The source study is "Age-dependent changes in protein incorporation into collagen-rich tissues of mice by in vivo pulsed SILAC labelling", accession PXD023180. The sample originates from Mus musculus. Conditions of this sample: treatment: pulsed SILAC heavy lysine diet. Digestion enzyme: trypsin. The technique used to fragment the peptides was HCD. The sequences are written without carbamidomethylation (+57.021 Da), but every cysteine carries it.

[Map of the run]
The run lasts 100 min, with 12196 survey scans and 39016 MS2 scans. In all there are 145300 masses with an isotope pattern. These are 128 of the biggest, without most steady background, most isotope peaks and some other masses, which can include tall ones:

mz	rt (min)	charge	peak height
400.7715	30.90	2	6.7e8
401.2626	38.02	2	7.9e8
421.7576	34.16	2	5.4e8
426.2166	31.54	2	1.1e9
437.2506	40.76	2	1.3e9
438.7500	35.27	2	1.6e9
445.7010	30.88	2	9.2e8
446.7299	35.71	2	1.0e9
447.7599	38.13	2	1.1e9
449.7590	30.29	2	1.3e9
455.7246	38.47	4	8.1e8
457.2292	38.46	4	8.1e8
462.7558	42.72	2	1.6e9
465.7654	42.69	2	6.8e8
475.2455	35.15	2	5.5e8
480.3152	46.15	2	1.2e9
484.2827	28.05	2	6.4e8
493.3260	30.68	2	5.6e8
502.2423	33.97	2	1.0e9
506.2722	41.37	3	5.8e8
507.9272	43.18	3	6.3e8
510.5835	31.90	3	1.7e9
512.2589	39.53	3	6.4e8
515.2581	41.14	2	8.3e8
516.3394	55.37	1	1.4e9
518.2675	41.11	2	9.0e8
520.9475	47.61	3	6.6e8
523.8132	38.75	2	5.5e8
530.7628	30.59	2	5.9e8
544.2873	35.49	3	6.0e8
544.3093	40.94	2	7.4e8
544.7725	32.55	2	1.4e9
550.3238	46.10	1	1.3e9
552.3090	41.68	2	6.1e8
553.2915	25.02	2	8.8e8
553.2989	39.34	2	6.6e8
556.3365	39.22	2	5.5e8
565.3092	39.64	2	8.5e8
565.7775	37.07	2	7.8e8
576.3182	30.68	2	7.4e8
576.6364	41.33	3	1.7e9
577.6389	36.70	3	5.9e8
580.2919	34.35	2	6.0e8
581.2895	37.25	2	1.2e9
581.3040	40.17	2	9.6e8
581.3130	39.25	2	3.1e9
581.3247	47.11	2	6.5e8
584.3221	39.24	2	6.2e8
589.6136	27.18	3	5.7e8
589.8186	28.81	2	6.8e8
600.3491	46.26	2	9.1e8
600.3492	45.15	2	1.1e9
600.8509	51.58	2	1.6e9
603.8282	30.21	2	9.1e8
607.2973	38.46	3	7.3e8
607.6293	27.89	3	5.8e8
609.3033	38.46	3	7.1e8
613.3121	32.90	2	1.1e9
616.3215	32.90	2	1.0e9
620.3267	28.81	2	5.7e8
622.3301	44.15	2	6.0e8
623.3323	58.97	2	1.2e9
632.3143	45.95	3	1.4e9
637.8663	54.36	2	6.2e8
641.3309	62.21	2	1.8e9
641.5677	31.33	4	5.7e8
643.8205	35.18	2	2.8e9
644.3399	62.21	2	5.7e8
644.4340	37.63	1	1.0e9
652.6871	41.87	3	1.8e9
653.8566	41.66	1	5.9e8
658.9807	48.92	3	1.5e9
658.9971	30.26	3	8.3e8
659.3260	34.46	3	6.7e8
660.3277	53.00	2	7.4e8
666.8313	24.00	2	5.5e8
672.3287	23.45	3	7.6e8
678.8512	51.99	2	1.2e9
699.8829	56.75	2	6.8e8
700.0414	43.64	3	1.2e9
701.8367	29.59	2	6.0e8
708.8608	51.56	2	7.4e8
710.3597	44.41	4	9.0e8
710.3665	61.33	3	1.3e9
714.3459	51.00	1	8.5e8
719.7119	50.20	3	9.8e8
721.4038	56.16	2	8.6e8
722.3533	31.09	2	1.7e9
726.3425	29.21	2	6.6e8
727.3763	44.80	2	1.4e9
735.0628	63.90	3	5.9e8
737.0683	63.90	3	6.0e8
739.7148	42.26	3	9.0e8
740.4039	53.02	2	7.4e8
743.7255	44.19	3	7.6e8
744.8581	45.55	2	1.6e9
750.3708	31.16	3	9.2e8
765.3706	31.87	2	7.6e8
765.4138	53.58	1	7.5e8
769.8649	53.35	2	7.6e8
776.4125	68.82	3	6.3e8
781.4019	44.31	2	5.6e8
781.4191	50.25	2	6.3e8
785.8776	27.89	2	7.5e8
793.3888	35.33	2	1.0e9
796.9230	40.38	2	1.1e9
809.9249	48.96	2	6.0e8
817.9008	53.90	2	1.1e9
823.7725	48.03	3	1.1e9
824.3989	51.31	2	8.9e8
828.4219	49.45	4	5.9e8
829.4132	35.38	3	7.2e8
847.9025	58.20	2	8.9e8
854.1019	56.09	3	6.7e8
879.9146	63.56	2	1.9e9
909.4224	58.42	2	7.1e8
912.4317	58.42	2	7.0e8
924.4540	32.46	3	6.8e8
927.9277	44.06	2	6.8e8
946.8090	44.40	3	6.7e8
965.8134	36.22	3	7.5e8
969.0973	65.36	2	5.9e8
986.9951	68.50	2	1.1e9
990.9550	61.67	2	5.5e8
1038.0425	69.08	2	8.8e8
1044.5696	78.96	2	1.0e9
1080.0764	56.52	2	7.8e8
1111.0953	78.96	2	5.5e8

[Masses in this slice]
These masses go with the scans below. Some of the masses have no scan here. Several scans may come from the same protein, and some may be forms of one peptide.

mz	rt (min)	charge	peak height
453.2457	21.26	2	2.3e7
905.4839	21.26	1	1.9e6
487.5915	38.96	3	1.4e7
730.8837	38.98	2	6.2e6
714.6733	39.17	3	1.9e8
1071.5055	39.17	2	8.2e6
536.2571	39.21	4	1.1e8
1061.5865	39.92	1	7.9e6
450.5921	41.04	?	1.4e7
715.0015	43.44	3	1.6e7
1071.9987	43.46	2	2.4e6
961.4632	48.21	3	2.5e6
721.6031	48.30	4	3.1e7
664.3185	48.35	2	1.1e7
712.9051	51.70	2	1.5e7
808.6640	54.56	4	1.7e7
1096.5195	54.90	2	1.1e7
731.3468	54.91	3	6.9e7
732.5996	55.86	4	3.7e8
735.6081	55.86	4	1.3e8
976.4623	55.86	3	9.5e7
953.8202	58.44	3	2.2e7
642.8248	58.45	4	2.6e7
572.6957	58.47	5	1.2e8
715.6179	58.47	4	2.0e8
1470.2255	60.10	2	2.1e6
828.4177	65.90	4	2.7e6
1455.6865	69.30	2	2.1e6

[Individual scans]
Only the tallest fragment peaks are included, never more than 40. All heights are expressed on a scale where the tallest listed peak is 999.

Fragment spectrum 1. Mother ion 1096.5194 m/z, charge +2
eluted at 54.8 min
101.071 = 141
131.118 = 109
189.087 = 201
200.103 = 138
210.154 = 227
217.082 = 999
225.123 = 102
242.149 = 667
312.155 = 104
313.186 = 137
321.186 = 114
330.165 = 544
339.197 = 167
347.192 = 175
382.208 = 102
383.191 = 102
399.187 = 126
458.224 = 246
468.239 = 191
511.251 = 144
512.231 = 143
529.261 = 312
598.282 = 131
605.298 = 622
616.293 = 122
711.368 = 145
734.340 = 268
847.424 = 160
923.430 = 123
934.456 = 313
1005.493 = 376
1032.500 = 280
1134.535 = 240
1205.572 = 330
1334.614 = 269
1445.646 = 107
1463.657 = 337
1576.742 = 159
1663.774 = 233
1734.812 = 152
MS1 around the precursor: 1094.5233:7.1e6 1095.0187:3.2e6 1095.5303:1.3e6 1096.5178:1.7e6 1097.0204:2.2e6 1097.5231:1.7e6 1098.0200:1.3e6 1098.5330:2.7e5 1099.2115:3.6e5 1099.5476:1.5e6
Fragment annotation:
  210.15 y2+
  339.20 y3+
  468.24 y4+
  605.30 y5+
  734.34 y6+
  847.42 y7+
  934.46 y8+
  1005.49 y9+
  1134.54 y10+
  1205.57 y11+
  1334.61 y12+
  1463.66 y13+
  1576.74 y14+
  1663.77 y15+
  1734.81 y16+
  217.08 b2+
  330.17 b3+
  458.22 b4+
  529.26 b5+
  616.29 b6+
  321.19 y3-H2O+
  1445.65 y13-H2O+
  923.43 y17-NH3++
  312.16 b3-H2O+
  511.25 b5-H2O+
  512.23 b5-NH3+
  598.28 b6-H2O+
  711.37 b7-H2O+
  189.09 a2+
  200.10 QA internal
  242.15 LQ internal
  313.19 LQA internal
  101.07 immonium Q
Candidates:
1. SELQASLEEAEASLEHEEGK(+6), probability 0.99
From: Myosin-4 (Myh4, Q5SX39)

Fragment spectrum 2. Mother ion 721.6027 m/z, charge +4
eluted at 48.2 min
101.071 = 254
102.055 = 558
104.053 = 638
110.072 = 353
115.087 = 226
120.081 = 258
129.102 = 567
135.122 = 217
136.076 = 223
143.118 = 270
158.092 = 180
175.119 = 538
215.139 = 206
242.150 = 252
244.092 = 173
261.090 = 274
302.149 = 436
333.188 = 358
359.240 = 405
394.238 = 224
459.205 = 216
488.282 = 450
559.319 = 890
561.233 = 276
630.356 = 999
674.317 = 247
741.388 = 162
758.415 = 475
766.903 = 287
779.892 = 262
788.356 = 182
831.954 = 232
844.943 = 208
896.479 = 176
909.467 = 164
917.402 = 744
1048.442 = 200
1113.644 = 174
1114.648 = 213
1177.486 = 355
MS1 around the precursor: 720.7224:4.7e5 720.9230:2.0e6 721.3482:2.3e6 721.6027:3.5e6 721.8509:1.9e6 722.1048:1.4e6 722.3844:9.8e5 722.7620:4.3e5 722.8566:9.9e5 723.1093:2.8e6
Fragment annotation:
  175.12 y1+
  359.24 y3+
  488.28 y4+
  559.32 y5+
  630.36 y6+
  758.42 y7+
  561.23 b5+
  674.32 b6+
  788.36 b7+
  917.40 b8+
  459.21 b8++
  1048.44 b9+
  1177.49 b10+
  158.09 y1-NH3+
  741.39 y7-NH3+
  844.94 y15-NH3++
  909.47 y16-NH3++
  242.15 IQ internal
  244.09 NE internal
  261.09 ME internal
  101.07 immonium Q
  102.06 immonium E
  104.05 immonium M
  110.07 immonium H
Candidates:
1. KMEGDLNEMEIQLN(deam)HANRQAAEAIR via the M+1 peak, probability 0.45
2. KMEGDLNEMEIQLNHAN(deam)RQAAEAIR via the M+1 peak, probability 0.25
3. KMEGDLNEMEIQ(deam)LNHANRQAAEAIR via the M+1 peak, probability 0.10
From: Myosin-4 (Myh4, Q5SX39), if the peptide is right

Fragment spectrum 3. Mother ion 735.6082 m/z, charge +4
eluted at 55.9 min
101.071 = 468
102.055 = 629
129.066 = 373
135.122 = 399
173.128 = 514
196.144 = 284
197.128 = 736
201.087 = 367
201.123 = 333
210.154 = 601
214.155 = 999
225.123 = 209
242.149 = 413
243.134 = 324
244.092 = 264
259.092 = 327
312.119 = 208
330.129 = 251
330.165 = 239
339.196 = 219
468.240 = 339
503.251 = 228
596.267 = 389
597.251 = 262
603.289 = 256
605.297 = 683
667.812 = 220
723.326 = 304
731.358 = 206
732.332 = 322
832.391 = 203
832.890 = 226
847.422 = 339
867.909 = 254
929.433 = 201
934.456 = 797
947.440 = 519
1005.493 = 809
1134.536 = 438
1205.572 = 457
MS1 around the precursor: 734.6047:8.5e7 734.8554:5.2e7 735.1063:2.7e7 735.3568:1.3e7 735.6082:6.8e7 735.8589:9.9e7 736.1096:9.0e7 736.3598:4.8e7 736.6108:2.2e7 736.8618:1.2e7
Against scan 1, the neutral mass is about 747.38 Da heavier. Recurring here: that scan's y3+, y4+, y5+, y7+, y8+, y9+, y10+ and y11+.
Fragment annotation:
  210.15 y2+
  339.20 y3+
  468.24 y4+
  605.30 y5+
  847.42 y7+
  934.46 y8+
  1005.49 y9+
  503.25 y9++
  1134.54 y10+
  1205.57 y11+
  603.29 y11++
  667.81 y12++
  732.33 y13++
  832.39 y15++
  867.91 y16++
  242.15 b2+
  135.12 y1-H2O+
  723.33 y13-H2O++
  225.12 b2-NH3+
  596.27 b5-H2O+
  597.25 b5-NH3+
  947.44 b8-NH3+
  101.07 a1+
  214.16 a2+
  173.13 SL-CO internal
  201.09 EA internal
  201.12 SL internal
  243.13 EL internal
  244.09 DQ internal
  259.09 EE internal
  312.12 EEA-H2O internal
  330.13 EEA internal
  330.17 SEL internal
  102.06 immonium E
  832.89 y15++ M+1
Candidates:
1. QIDQEK(+6)SELQASLEEAEASLEHEEGK(+6), probability 0.99
From: Myosin-4 (Myh4, Q5SX39)

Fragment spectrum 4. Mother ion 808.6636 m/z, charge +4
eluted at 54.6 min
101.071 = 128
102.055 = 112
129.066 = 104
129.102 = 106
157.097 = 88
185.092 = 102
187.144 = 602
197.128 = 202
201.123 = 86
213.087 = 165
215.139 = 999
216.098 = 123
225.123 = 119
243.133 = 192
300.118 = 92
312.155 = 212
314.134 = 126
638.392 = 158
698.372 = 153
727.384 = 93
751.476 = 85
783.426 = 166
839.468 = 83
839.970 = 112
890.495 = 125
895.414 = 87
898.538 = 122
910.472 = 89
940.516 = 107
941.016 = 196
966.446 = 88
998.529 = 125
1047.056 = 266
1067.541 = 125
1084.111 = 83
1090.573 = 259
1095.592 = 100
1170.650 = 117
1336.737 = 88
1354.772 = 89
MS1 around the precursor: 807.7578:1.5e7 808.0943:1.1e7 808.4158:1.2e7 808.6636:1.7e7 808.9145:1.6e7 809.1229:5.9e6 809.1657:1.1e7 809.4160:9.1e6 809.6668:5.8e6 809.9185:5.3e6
Fragment annotation:
  1067.54 y19++
  727.38 b6+
  129.10 y1-H2O+
  966.45 b8-H2O+
  102.06 a1+
  216.10 a2+
  101.07 immonium Q
Candidates:
1. ENKNLQQEISDLTEQIAEGGKHIHELEK via the M+1 peak, probability 0.50
From: Myosin-4 (Myh4, Q5SX39) (or a close relative), if the peptide is right

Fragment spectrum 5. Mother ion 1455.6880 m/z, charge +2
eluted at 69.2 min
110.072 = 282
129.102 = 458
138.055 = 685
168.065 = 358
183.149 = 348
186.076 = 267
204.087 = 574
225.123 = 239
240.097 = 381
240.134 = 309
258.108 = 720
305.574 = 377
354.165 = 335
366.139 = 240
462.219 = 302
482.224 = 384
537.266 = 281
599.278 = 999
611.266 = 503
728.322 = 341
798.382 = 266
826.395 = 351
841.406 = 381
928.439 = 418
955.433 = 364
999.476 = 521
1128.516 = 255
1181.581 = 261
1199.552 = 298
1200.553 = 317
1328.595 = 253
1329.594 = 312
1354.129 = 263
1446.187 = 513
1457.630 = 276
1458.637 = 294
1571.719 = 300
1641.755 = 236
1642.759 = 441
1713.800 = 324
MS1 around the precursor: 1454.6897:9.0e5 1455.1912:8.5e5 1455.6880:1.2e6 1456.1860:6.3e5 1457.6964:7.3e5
Fragment annotation:
  462.22 y4+
  599.28 y5+
  728.32 y6+
  841.41 y7+
  928.44 y8+
  999.48 y9+
  1128.52 y10+
  1199.55 y11+
  1328.60 y12+
  1457.63 y13+
  225.12 b2+
  129.10 y1-H2O+
  110.07 immonium H
  1200.55 y11+ M+1
  1329.59 y12+ M+1
  1458.64 y13+ M+1
Candidates:
1. (pyro)-QIDQEKSELQASLEEAEASLEHEEGK, probability 0.90
From: Myosin-4 (Myh4, Q5SX39)

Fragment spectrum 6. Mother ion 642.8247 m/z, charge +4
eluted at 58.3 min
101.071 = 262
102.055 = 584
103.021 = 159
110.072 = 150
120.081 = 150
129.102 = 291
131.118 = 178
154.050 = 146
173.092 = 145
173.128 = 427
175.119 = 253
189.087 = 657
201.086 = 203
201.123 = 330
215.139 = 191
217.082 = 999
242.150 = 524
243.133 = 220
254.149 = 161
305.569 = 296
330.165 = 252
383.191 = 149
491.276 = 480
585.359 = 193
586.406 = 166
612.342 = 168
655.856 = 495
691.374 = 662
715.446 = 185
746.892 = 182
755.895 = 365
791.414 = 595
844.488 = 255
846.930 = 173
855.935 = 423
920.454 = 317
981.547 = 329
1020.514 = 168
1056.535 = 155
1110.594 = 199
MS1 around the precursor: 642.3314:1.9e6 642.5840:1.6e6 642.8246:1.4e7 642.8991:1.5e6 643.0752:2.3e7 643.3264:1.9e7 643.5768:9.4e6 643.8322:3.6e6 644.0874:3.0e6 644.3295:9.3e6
Relative to scan 1, this peptide measures about 376.25 Da heavier. Shared peaks include that scan's b2+ and b3+. Moved by the same mass: scan 1's y2+ to 586.41 (y5+ here), y3+ to 715.45 (y6+ here), y4+ to 844.49 (y7+ here), y5+ to 981.55 (y8+ here), y6+ to 1110.59 (y9+ here).
Fragment annotation:
  175.12 y1+
  586.41 y5+
  715.45 y6+
  844.49 y7+
  981.55 y8+
  491.28 y8++
  1110.59 y9+
  612.34 y10++
  655.86 y11++
  691.37 y12++
  755.90 y13++
  791.41 y14++
  855.94 y15++
  920.45 y16++
  1020.51 y18++
  217.08 b2+
  330.17 b3+
  746.89 y13-H2O++
  846.93 y15-H2O++
  189.09 a2+
  173.09 EA-CO internal
  173.13 SL-CO internal
  201.09 EA internal
  201.12 SL internal
  215.14 EL-CO internal
  242.15 LQ internal
  243.13 EL internal
  101.07 immonium Q
  102.06 immonium E
  110.07 immonium H
Candidates:
1. SELQASLEEAEASLEHEEGKILR, probability 0.99
From: Myosin-4 (Myh4, Q5SX39)

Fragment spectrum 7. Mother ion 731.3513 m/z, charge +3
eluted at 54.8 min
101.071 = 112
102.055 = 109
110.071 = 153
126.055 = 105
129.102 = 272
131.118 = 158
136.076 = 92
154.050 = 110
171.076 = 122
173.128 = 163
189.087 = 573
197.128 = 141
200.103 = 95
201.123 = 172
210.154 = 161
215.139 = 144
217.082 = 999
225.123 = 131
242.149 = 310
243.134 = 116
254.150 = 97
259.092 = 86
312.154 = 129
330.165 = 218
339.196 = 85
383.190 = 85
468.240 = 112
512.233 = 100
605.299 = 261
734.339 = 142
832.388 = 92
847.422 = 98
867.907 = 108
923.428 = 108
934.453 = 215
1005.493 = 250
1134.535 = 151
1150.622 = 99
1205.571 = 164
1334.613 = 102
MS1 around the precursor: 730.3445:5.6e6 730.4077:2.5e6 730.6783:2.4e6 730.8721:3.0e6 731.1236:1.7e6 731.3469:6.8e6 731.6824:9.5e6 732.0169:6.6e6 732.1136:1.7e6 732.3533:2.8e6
Same neutral mass as scan 1, at another charge and at about the same time. Recurring here: that scan's y5+, y6+, y7+, y8+, y9+, y10+, y11+ and y12+.
Fragment annotation:
  210.15 y2+
  339.20 y3+
  468.24 y4+
  605.30 y5+
  734.34 y6+
  847.42 y7+
  934.45 y8+
  1005.49 y9+
  1134.54 y10+
  1205.57 y11+
  1334.61 y12+
  832.39 y15++
  867.91 y16++
  217.08 b2+
  330.17 b3+
  923.43 y17-NH3++
  312.15 b3-H2O+
  512.23 b5-NH3+
  189.09 a2+
  173.13 SL-CO internal
  200.10 QA internal
  201.12 SL internal
  215.14 EL-CO internal
  225.12 EL-H2O internal
  242.15 LQ internal
  243.13 EL internal
  259.09 EE internal
  101.07 immonium Q
  102.06 immonium E
  110.07 immonium H
Candidates:
1. SELQASLEEAEASLEHEEGK(+6), probability 0.99
From: Myosin-4 (Myh4, Q5SX39)

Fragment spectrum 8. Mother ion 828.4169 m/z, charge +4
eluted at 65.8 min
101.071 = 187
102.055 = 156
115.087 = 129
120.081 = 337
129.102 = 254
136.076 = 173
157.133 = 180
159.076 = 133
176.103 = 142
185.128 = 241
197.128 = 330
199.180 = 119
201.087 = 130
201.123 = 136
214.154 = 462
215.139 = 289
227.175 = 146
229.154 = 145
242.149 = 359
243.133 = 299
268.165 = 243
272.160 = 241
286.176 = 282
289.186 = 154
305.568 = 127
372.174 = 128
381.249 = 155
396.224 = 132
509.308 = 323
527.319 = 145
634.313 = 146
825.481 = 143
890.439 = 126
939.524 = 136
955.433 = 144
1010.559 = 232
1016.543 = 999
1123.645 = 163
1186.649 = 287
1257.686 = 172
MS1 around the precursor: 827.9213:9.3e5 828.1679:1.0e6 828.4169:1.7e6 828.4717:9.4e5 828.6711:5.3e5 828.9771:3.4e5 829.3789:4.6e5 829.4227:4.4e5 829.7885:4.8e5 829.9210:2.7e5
Fragment annotation:
  176.10 y1+
  289.19 y2+
  242.15 b2+
  159.08 y1-NH3+
  272.16 y2-NH3+
  101.07 a1+
  214.15 a2+
  102.06 immonium E
Candidates:
1. QIDQEKSELQASLEEAEASLEHEEGKILR(cit), probability 0.40
From: Myosin-4 (Myh4, Q5SX39), if the peptide is right

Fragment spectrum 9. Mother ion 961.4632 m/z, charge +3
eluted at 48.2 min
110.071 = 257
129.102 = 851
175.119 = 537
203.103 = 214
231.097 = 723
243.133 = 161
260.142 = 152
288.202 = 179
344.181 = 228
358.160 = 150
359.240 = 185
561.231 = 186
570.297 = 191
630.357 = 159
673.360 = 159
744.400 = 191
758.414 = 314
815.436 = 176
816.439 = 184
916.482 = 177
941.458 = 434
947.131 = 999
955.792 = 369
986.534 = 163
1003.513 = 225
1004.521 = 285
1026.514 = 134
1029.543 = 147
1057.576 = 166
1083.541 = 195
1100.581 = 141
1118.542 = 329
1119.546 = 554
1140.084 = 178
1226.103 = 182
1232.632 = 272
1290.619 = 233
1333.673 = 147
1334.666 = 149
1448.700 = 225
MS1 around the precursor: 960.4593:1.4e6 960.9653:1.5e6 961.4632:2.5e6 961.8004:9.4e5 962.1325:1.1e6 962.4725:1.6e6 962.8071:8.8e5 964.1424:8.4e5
Fragment annotation:
  175.12 y1+
  288.20 y2+
  359.24 y3+
  630.36 y6+
  758.41 y7+
  1029.54 y9+
  1100.58 y10+
  260.14 b2+
  561.23 b5+
  1333.67 y12-H2O+
  955.79 precursor-NH3+++
  110.07 immonium H
  1334.67 y12-H2O+ M+1
Candidates:
1. KMEGDLNEMEIQLNHANR(cit)QAAEAIR, probability 0.40
From: Myosin-4 (Myh4, Q5SX39), if the peptide is right

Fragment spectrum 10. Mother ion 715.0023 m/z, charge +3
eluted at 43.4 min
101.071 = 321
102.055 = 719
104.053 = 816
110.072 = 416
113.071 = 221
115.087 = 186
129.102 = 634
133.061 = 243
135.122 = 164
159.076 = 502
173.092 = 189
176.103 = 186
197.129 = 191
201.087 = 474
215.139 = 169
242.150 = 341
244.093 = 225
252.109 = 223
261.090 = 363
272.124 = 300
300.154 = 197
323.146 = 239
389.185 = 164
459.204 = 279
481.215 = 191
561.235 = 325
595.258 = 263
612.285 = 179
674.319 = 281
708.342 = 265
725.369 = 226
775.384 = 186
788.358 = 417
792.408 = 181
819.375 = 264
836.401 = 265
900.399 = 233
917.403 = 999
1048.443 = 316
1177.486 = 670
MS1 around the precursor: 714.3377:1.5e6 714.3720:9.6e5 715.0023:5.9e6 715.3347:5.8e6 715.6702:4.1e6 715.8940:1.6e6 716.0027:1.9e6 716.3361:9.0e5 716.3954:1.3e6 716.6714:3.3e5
Fragment annotation:
  176.10 y1+
  612.29 y5+
  725.37 y6+
  389.19 b3+
  561.24 b5+
  674.32 b6+
  788.36 b7+
  917.40 b8+
  459.20 b8++
  1048.44 b9+
  1177.49 b10+
  159.08 y1-NH3+
  481.22 y4-NH3+
  595.26 y5-NH3+
  708.34 y6-NH3+
  836.40 y7-NH3+
  242.15 IQ internal
  244.09 NE internal
  252.11 NH internal
  261.09 ME internal
  323.15 NHA internal
  101.07 immonium Q
  102.06 immonium E
  104.05 immonium M
  110.07 immonium H
Candidates:
1. KMEGDLNEMEIQLNHANR(cit), probability 0.99
From: Myosin-4 (Myh4, Q5SX39) (or a close relative)

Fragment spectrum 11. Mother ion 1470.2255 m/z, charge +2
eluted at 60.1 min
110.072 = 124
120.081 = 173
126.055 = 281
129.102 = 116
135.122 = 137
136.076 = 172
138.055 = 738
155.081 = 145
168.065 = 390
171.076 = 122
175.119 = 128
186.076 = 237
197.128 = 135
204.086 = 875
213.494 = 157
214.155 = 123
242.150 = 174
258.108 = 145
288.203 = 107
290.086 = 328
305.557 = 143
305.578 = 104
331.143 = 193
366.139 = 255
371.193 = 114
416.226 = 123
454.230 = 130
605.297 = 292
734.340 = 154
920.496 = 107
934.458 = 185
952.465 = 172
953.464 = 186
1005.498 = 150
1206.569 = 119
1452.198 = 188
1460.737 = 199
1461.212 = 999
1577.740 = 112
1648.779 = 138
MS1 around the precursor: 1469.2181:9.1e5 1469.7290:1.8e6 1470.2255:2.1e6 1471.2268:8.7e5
Same neutral mass as scan 3, in a different charge state, but 4 min later. The peaks in common include scan 3's b2+, y5+, y8+ and y9+.
Fragment annotation:
  605.30 y5+
  734.34 y6+
  934.46 y8+
  1005.50 y9+
  242.15 b2+
  135.12 y1-H2O+
  214.16 a2+
  1461.21 precursor-H2O++
  371.19 ELQ internal
  110.07 immonium H
Candidates:
1. QIDQEK(+6)SELQASLEEAEASLEHEEGK(+6), probability 0.60
From: Myosin-4 (Myh4, Q5SX39), if the peptide is right

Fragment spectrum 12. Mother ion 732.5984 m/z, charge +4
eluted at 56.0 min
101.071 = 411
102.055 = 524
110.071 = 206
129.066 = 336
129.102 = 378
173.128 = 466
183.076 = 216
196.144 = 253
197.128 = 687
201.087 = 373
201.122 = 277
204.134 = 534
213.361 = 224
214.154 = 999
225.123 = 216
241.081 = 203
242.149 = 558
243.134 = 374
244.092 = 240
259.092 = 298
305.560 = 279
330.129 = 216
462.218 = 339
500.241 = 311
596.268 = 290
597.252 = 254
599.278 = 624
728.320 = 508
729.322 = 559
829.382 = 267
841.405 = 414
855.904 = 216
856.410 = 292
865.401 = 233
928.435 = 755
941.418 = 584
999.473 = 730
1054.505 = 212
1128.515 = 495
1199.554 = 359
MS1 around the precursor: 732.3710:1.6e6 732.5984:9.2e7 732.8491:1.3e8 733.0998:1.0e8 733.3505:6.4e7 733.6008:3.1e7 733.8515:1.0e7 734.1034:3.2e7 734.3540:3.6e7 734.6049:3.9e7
Relative to scan 5, the neutral mass is about 17.00 Da heavier. The peaks in common include scan 5's y4+, y5+, y6+, y7+, y8+, y9+, y10+ and y11+.
Fragment annotation:
  204.13 y2+
  462.22 y4+
  599.28 y5+
  728.32 y6+
  841.41 y7+
  928.44 y8+
  999.47 y9+
  500.24 y9++
  1128.52 y10+
  1199.55 y11+
  729.32 y13++
  829.38 y15++
  242.15 b2+
  129.10 y1-H2O+
  225.12 b2-NH3+
  596.27 b5-H2O+
  597.25 b5-NH3+
  941.42 b8-NH3+
  1054.51 b9-NH3+
  855.90 b15-H2O++
  856.41 b15-NH3++
  101.07 a1+
  214.15 a2+
  173.13 SL-CO internal
  183.08 EA-H2O internal
  201.09 EA internal
  201.12 SL internal
  241.08 EE-H2O internal
  243.13 EL internal
  244.09 DQ internal
  259.09 EE internal
  330.13 EEA internal
  102.06 immonium E
  110.07 immonium H
Candidates:
1. QIDQEKSELQASLEEAEASLEHEEGK, probability 0.90
From: Myosin-4 (Myh4, Q5SX39)

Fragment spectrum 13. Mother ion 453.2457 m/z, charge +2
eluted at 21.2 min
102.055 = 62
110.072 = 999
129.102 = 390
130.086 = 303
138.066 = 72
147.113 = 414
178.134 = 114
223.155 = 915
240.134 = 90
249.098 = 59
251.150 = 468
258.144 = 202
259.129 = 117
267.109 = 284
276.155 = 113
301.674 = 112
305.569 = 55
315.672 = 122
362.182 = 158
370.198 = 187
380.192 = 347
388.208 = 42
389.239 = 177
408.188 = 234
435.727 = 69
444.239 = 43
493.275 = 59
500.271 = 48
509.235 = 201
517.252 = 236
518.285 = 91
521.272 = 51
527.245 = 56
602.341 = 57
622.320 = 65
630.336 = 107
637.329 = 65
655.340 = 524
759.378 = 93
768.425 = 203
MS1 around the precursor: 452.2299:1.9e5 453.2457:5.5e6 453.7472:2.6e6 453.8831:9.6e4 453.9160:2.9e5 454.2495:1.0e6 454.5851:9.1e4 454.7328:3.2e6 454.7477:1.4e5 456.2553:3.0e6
Fragment annotation:
  147.11 y1+
  276.16 y2+
  389.24 y3+
  518.29 y4+
  655.34 y5+
  768.43 y6+
  251.15 b2+
  388.21 b3+
  517.25 b4+
  259.13 b4++
  630.34 b5+
  315.67 b5++
  759.38 b6+
  380.19 b6++
  129.10 y1-H2O+
  130.09 y1-NH3+
  258.14 y2-H2O+
  500.27 y4-H2O+
  637.33 y5-H2O+
  370.20 b3-H2O+
  223.16 a2+
  602.34 a5+
  444.24 precursor-H2O++
  249.10 HE-H2O internal
  267.11 HE internal
  493.28 IHEL internal
  509.24 HELE internal
  102.06 immonium E
  110.07 immonium H
Candidates:
1. HIHELEK, probability 0.99
From: Myosin-4 (Myh4, Q5SX39) (or a close relative)

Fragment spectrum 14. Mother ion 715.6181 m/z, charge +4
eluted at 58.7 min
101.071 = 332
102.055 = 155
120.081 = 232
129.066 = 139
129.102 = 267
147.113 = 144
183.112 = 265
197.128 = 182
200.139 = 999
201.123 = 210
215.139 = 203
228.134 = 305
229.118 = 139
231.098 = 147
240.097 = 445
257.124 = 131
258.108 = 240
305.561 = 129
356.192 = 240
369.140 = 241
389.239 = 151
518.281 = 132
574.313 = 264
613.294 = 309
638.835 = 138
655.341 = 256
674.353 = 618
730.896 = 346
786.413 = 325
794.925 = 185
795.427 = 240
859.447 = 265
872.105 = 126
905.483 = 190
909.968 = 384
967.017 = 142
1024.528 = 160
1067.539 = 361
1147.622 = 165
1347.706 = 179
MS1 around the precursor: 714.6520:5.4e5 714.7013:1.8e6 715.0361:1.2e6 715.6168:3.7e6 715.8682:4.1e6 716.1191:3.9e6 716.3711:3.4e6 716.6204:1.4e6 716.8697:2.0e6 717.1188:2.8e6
Against scan 13, the neutral mass is about 1953.97 Da heavier. Shared peaks include that scan's y1+, y3+, y4+ and y5+.
Fragment annotation:
  147.11 y1+
  389.24 y3+
  518.28 y4+
  655.34 y5+
  905.48 y7+
  1147.62 y10+
  574.31 y10++
  638.84 y11++
  1347.71 y12+
  674.35 y12++
  730.90 y13++
  794.93 y14++
  859.45 y15++
  909.97 y16++
  1067.54 y19++
  228.13 b2+
  356.19 b3+
  613.29 b5+
  129.10 y1-H2O+
  786.41 y14-NH3++
  200.14 a2+
  183.11 IS-H2O internal
  197.13 LT-H2O internal
  201.12 IS internal
  215.14 LT internal
  229.12 DL internal
  231.10 TE internal
  240.10 QE-H2O internal
  257.12 QQ internal
  258.11 QE internal
  101.07 immonium Q
  102.06 immonium E
  795.43 y14++ M+1
Candidates:
1. NLQQEISDLTEQIAEGGKHIHELEK, probability 0.99
From: Myosin-4 (Myh4, Q5SX39) (or a close relative)

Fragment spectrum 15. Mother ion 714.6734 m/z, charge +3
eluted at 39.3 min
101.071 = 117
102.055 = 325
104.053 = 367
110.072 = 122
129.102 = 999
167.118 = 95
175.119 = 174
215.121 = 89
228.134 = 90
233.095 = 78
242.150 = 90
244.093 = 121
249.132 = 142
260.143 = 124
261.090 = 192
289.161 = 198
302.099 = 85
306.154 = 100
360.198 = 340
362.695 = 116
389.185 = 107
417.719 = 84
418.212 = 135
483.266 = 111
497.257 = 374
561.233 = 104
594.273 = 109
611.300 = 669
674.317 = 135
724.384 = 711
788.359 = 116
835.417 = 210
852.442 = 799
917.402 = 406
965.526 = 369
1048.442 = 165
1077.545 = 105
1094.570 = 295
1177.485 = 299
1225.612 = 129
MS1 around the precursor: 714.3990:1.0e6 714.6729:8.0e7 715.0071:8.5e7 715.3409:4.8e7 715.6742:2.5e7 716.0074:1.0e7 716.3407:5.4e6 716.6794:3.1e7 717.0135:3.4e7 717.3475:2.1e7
Compared with scan 10, the neutral mass is about 0.99 Da lighter. Shared peaks include scan 10's b3+, b5+, b6+, b7+, b8+, b9+ and b10+. Moved by the same mass: that scan's y1+ to 175.12, y5+ to 611.30, y6+ to 724.38.
Fragment annotation:
  175.12 y1+
  289.16 y2+
  360.20 y3+
  497.26 y4+
  249.13 y4++
  611.30 y5+
  306.15 y5++
  724.38 y6+
  362.70 y6++
  852.44 y7+
  965.53 y8+
  483.27 y8++
  1094.57 y9+
  1225.61 y10+
  260.14 b2+
  389.19 b3+
  561.23 b5+
  674.32 b6+
  788.36 b7+
  917.40 b8+
  1048.44 b9+
  1177.49 b10+
  594.27 y5-NH3+
  835.42 y7-NH3+
  418.21 y7-NH3++
  1077.55 y9-NH3+
  228.13 LN internal
  233.10 ME-CO internal
  242.15 IQ internal
  244.09 NE internal
  261.09 ME internal
  302.10 EGD internal
  101.07 immonium Q
  102.06 immonium E
  104.05 immonium M
  110.07 immonium H
Candidates:
1. KMEGDLNEMEIQLNHANR, probability 0.99
From: Myosin-4 (Myh4, Q5SX39) (or a close relative)

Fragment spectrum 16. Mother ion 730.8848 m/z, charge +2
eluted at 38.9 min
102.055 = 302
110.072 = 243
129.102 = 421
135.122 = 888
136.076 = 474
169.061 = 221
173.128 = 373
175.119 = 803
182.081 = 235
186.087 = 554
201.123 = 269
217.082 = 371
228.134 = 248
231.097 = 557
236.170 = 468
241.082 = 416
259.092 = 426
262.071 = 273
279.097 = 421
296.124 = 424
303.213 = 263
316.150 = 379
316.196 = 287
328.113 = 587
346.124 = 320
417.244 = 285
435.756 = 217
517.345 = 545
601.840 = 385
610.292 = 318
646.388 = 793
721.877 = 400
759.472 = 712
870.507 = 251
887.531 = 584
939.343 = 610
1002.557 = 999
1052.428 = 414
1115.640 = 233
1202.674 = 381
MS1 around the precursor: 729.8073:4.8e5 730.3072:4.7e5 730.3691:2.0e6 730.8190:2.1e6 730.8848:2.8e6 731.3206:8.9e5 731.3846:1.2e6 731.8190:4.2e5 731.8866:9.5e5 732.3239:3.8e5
Fragment annotation:
  175.12 y1+
  303.21 y2+
  517.35 y4+
  646.39 y5+
  759.47 y6+
  887.53 y7+
  1002.56 y8+
  1115.64 y9+
  1202.67 y10+
  601.84 y10++
  259.09 b2+
  346.12 b3+
  870.51 y7-NH3+
  435.76 y7-NH3++
  241.08 b2-H2O+
  328.11 b3-H2O+
  102.06 a1+
  231.10 a2+
  721.88 precursor-H2O++
  173.13 SL-CO internal
  201.12 SL internal
  217.08 ES internal
  316.15 SLD internal
Candidates:
1. EESLDQLETLKR, probability 0.99
From: Myosin-4 (Myh4, Q5SX39) (or a close relative)

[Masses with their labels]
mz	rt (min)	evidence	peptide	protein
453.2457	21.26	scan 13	HIHELEK	Myh4 (or a close relative)
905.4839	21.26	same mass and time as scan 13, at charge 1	HIHELEK	Myh4 (or a close relative)
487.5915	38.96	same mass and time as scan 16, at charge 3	EESLDQLETLKR	Myh4 (or a close relative)
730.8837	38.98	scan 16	EESLDQLETLKR	Myh4 (or a close relative)
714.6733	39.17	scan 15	KMEGDLNEMEIQLNHANR	Myh4 (or a close relative)
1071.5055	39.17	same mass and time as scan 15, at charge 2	KMEGDLNEMEIQLNHANR	Myh4 (or a close relative)
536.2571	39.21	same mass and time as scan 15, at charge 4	KMEGDLNEMEIQLNHANR	Myh4 (or a close relative)
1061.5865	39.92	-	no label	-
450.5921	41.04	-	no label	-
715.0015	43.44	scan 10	KMEGDLNEMEIQLNHANR(cit)	Myh4 (or a close relative)
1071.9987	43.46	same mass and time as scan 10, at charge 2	KMEGDLNEMEIQLNHANR(cit)	Myh4 (or a close relative)
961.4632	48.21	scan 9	KMEGDLNEMEIQLNHANR(cit)QAAEAIR (only a guess)	Myh4, if the peptide is right
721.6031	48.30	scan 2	KMEGDLNEMEIQLN(deam)HANRQAAEAIR via the M+1 peak (only a guess)	Myh4, if the peptide is right
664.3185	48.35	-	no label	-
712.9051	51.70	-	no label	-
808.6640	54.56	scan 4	ENKNLQQEISDLTEQIAEGGKHIHELEK via the M+1 peak (uncertain)	Myh4 (or a close relative), if the peptide is right
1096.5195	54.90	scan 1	SELQASLEEAEASLEHEEGK(+6)	Myh4
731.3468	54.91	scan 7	SELQASLEEAEASLEHEEGK(+6)	Myh4
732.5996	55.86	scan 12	QIDQEKSELQASLEEAEASLEHEEGK	Myh4
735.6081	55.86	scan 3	QIDQEK(+6)SELQASLEEAEASLEHEEGK(+6)	Myh4
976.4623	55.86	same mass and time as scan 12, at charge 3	QIDQEKSELQASLEEAEASLEHEEGK	Myh4
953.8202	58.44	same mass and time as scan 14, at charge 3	NLQQEISDLTEQIAEGGKHIHELEK	Myh4 (or a close relative)
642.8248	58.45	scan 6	SELQASLEEAEASLEHEEGKILR	Myh4
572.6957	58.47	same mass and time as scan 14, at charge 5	NLQQEISDLTEQIAEGGKHIHELEK	Myh4 (or a close relative)
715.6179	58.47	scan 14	NLQQEISDLTEQIAEGGKHIHELEK	Myh4 (or a close relative)
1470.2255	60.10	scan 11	QIDQEK(+6)SELQASLEEAEASLEHEEGK(+6) (uncertain)	Myh4, if the peptide is right
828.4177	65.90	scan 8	QIDQEKSELQASLEEAEASLEHEEGKILR(cit) (only a guess)	Myh4, if the peptide is right
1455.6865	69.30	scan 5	(pyro)-QIDQEKSELQASLEEAEASLEHEEGK	Myh4

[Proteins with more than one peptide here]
- Scans 1, 3, 5, 6, 7, 10, 12, 13, 14, 15 and 16: 7 peptides of Myosin-4 (Myh4, Q5SX39). These scans cover residues 1493-1504, 1508-1532, 1536-1564 and 1621-1638 of its 1939 residues. 4 of the peptides could also come from a close relative. Scans 2, 4, 8, 9 and 11 may belong here too.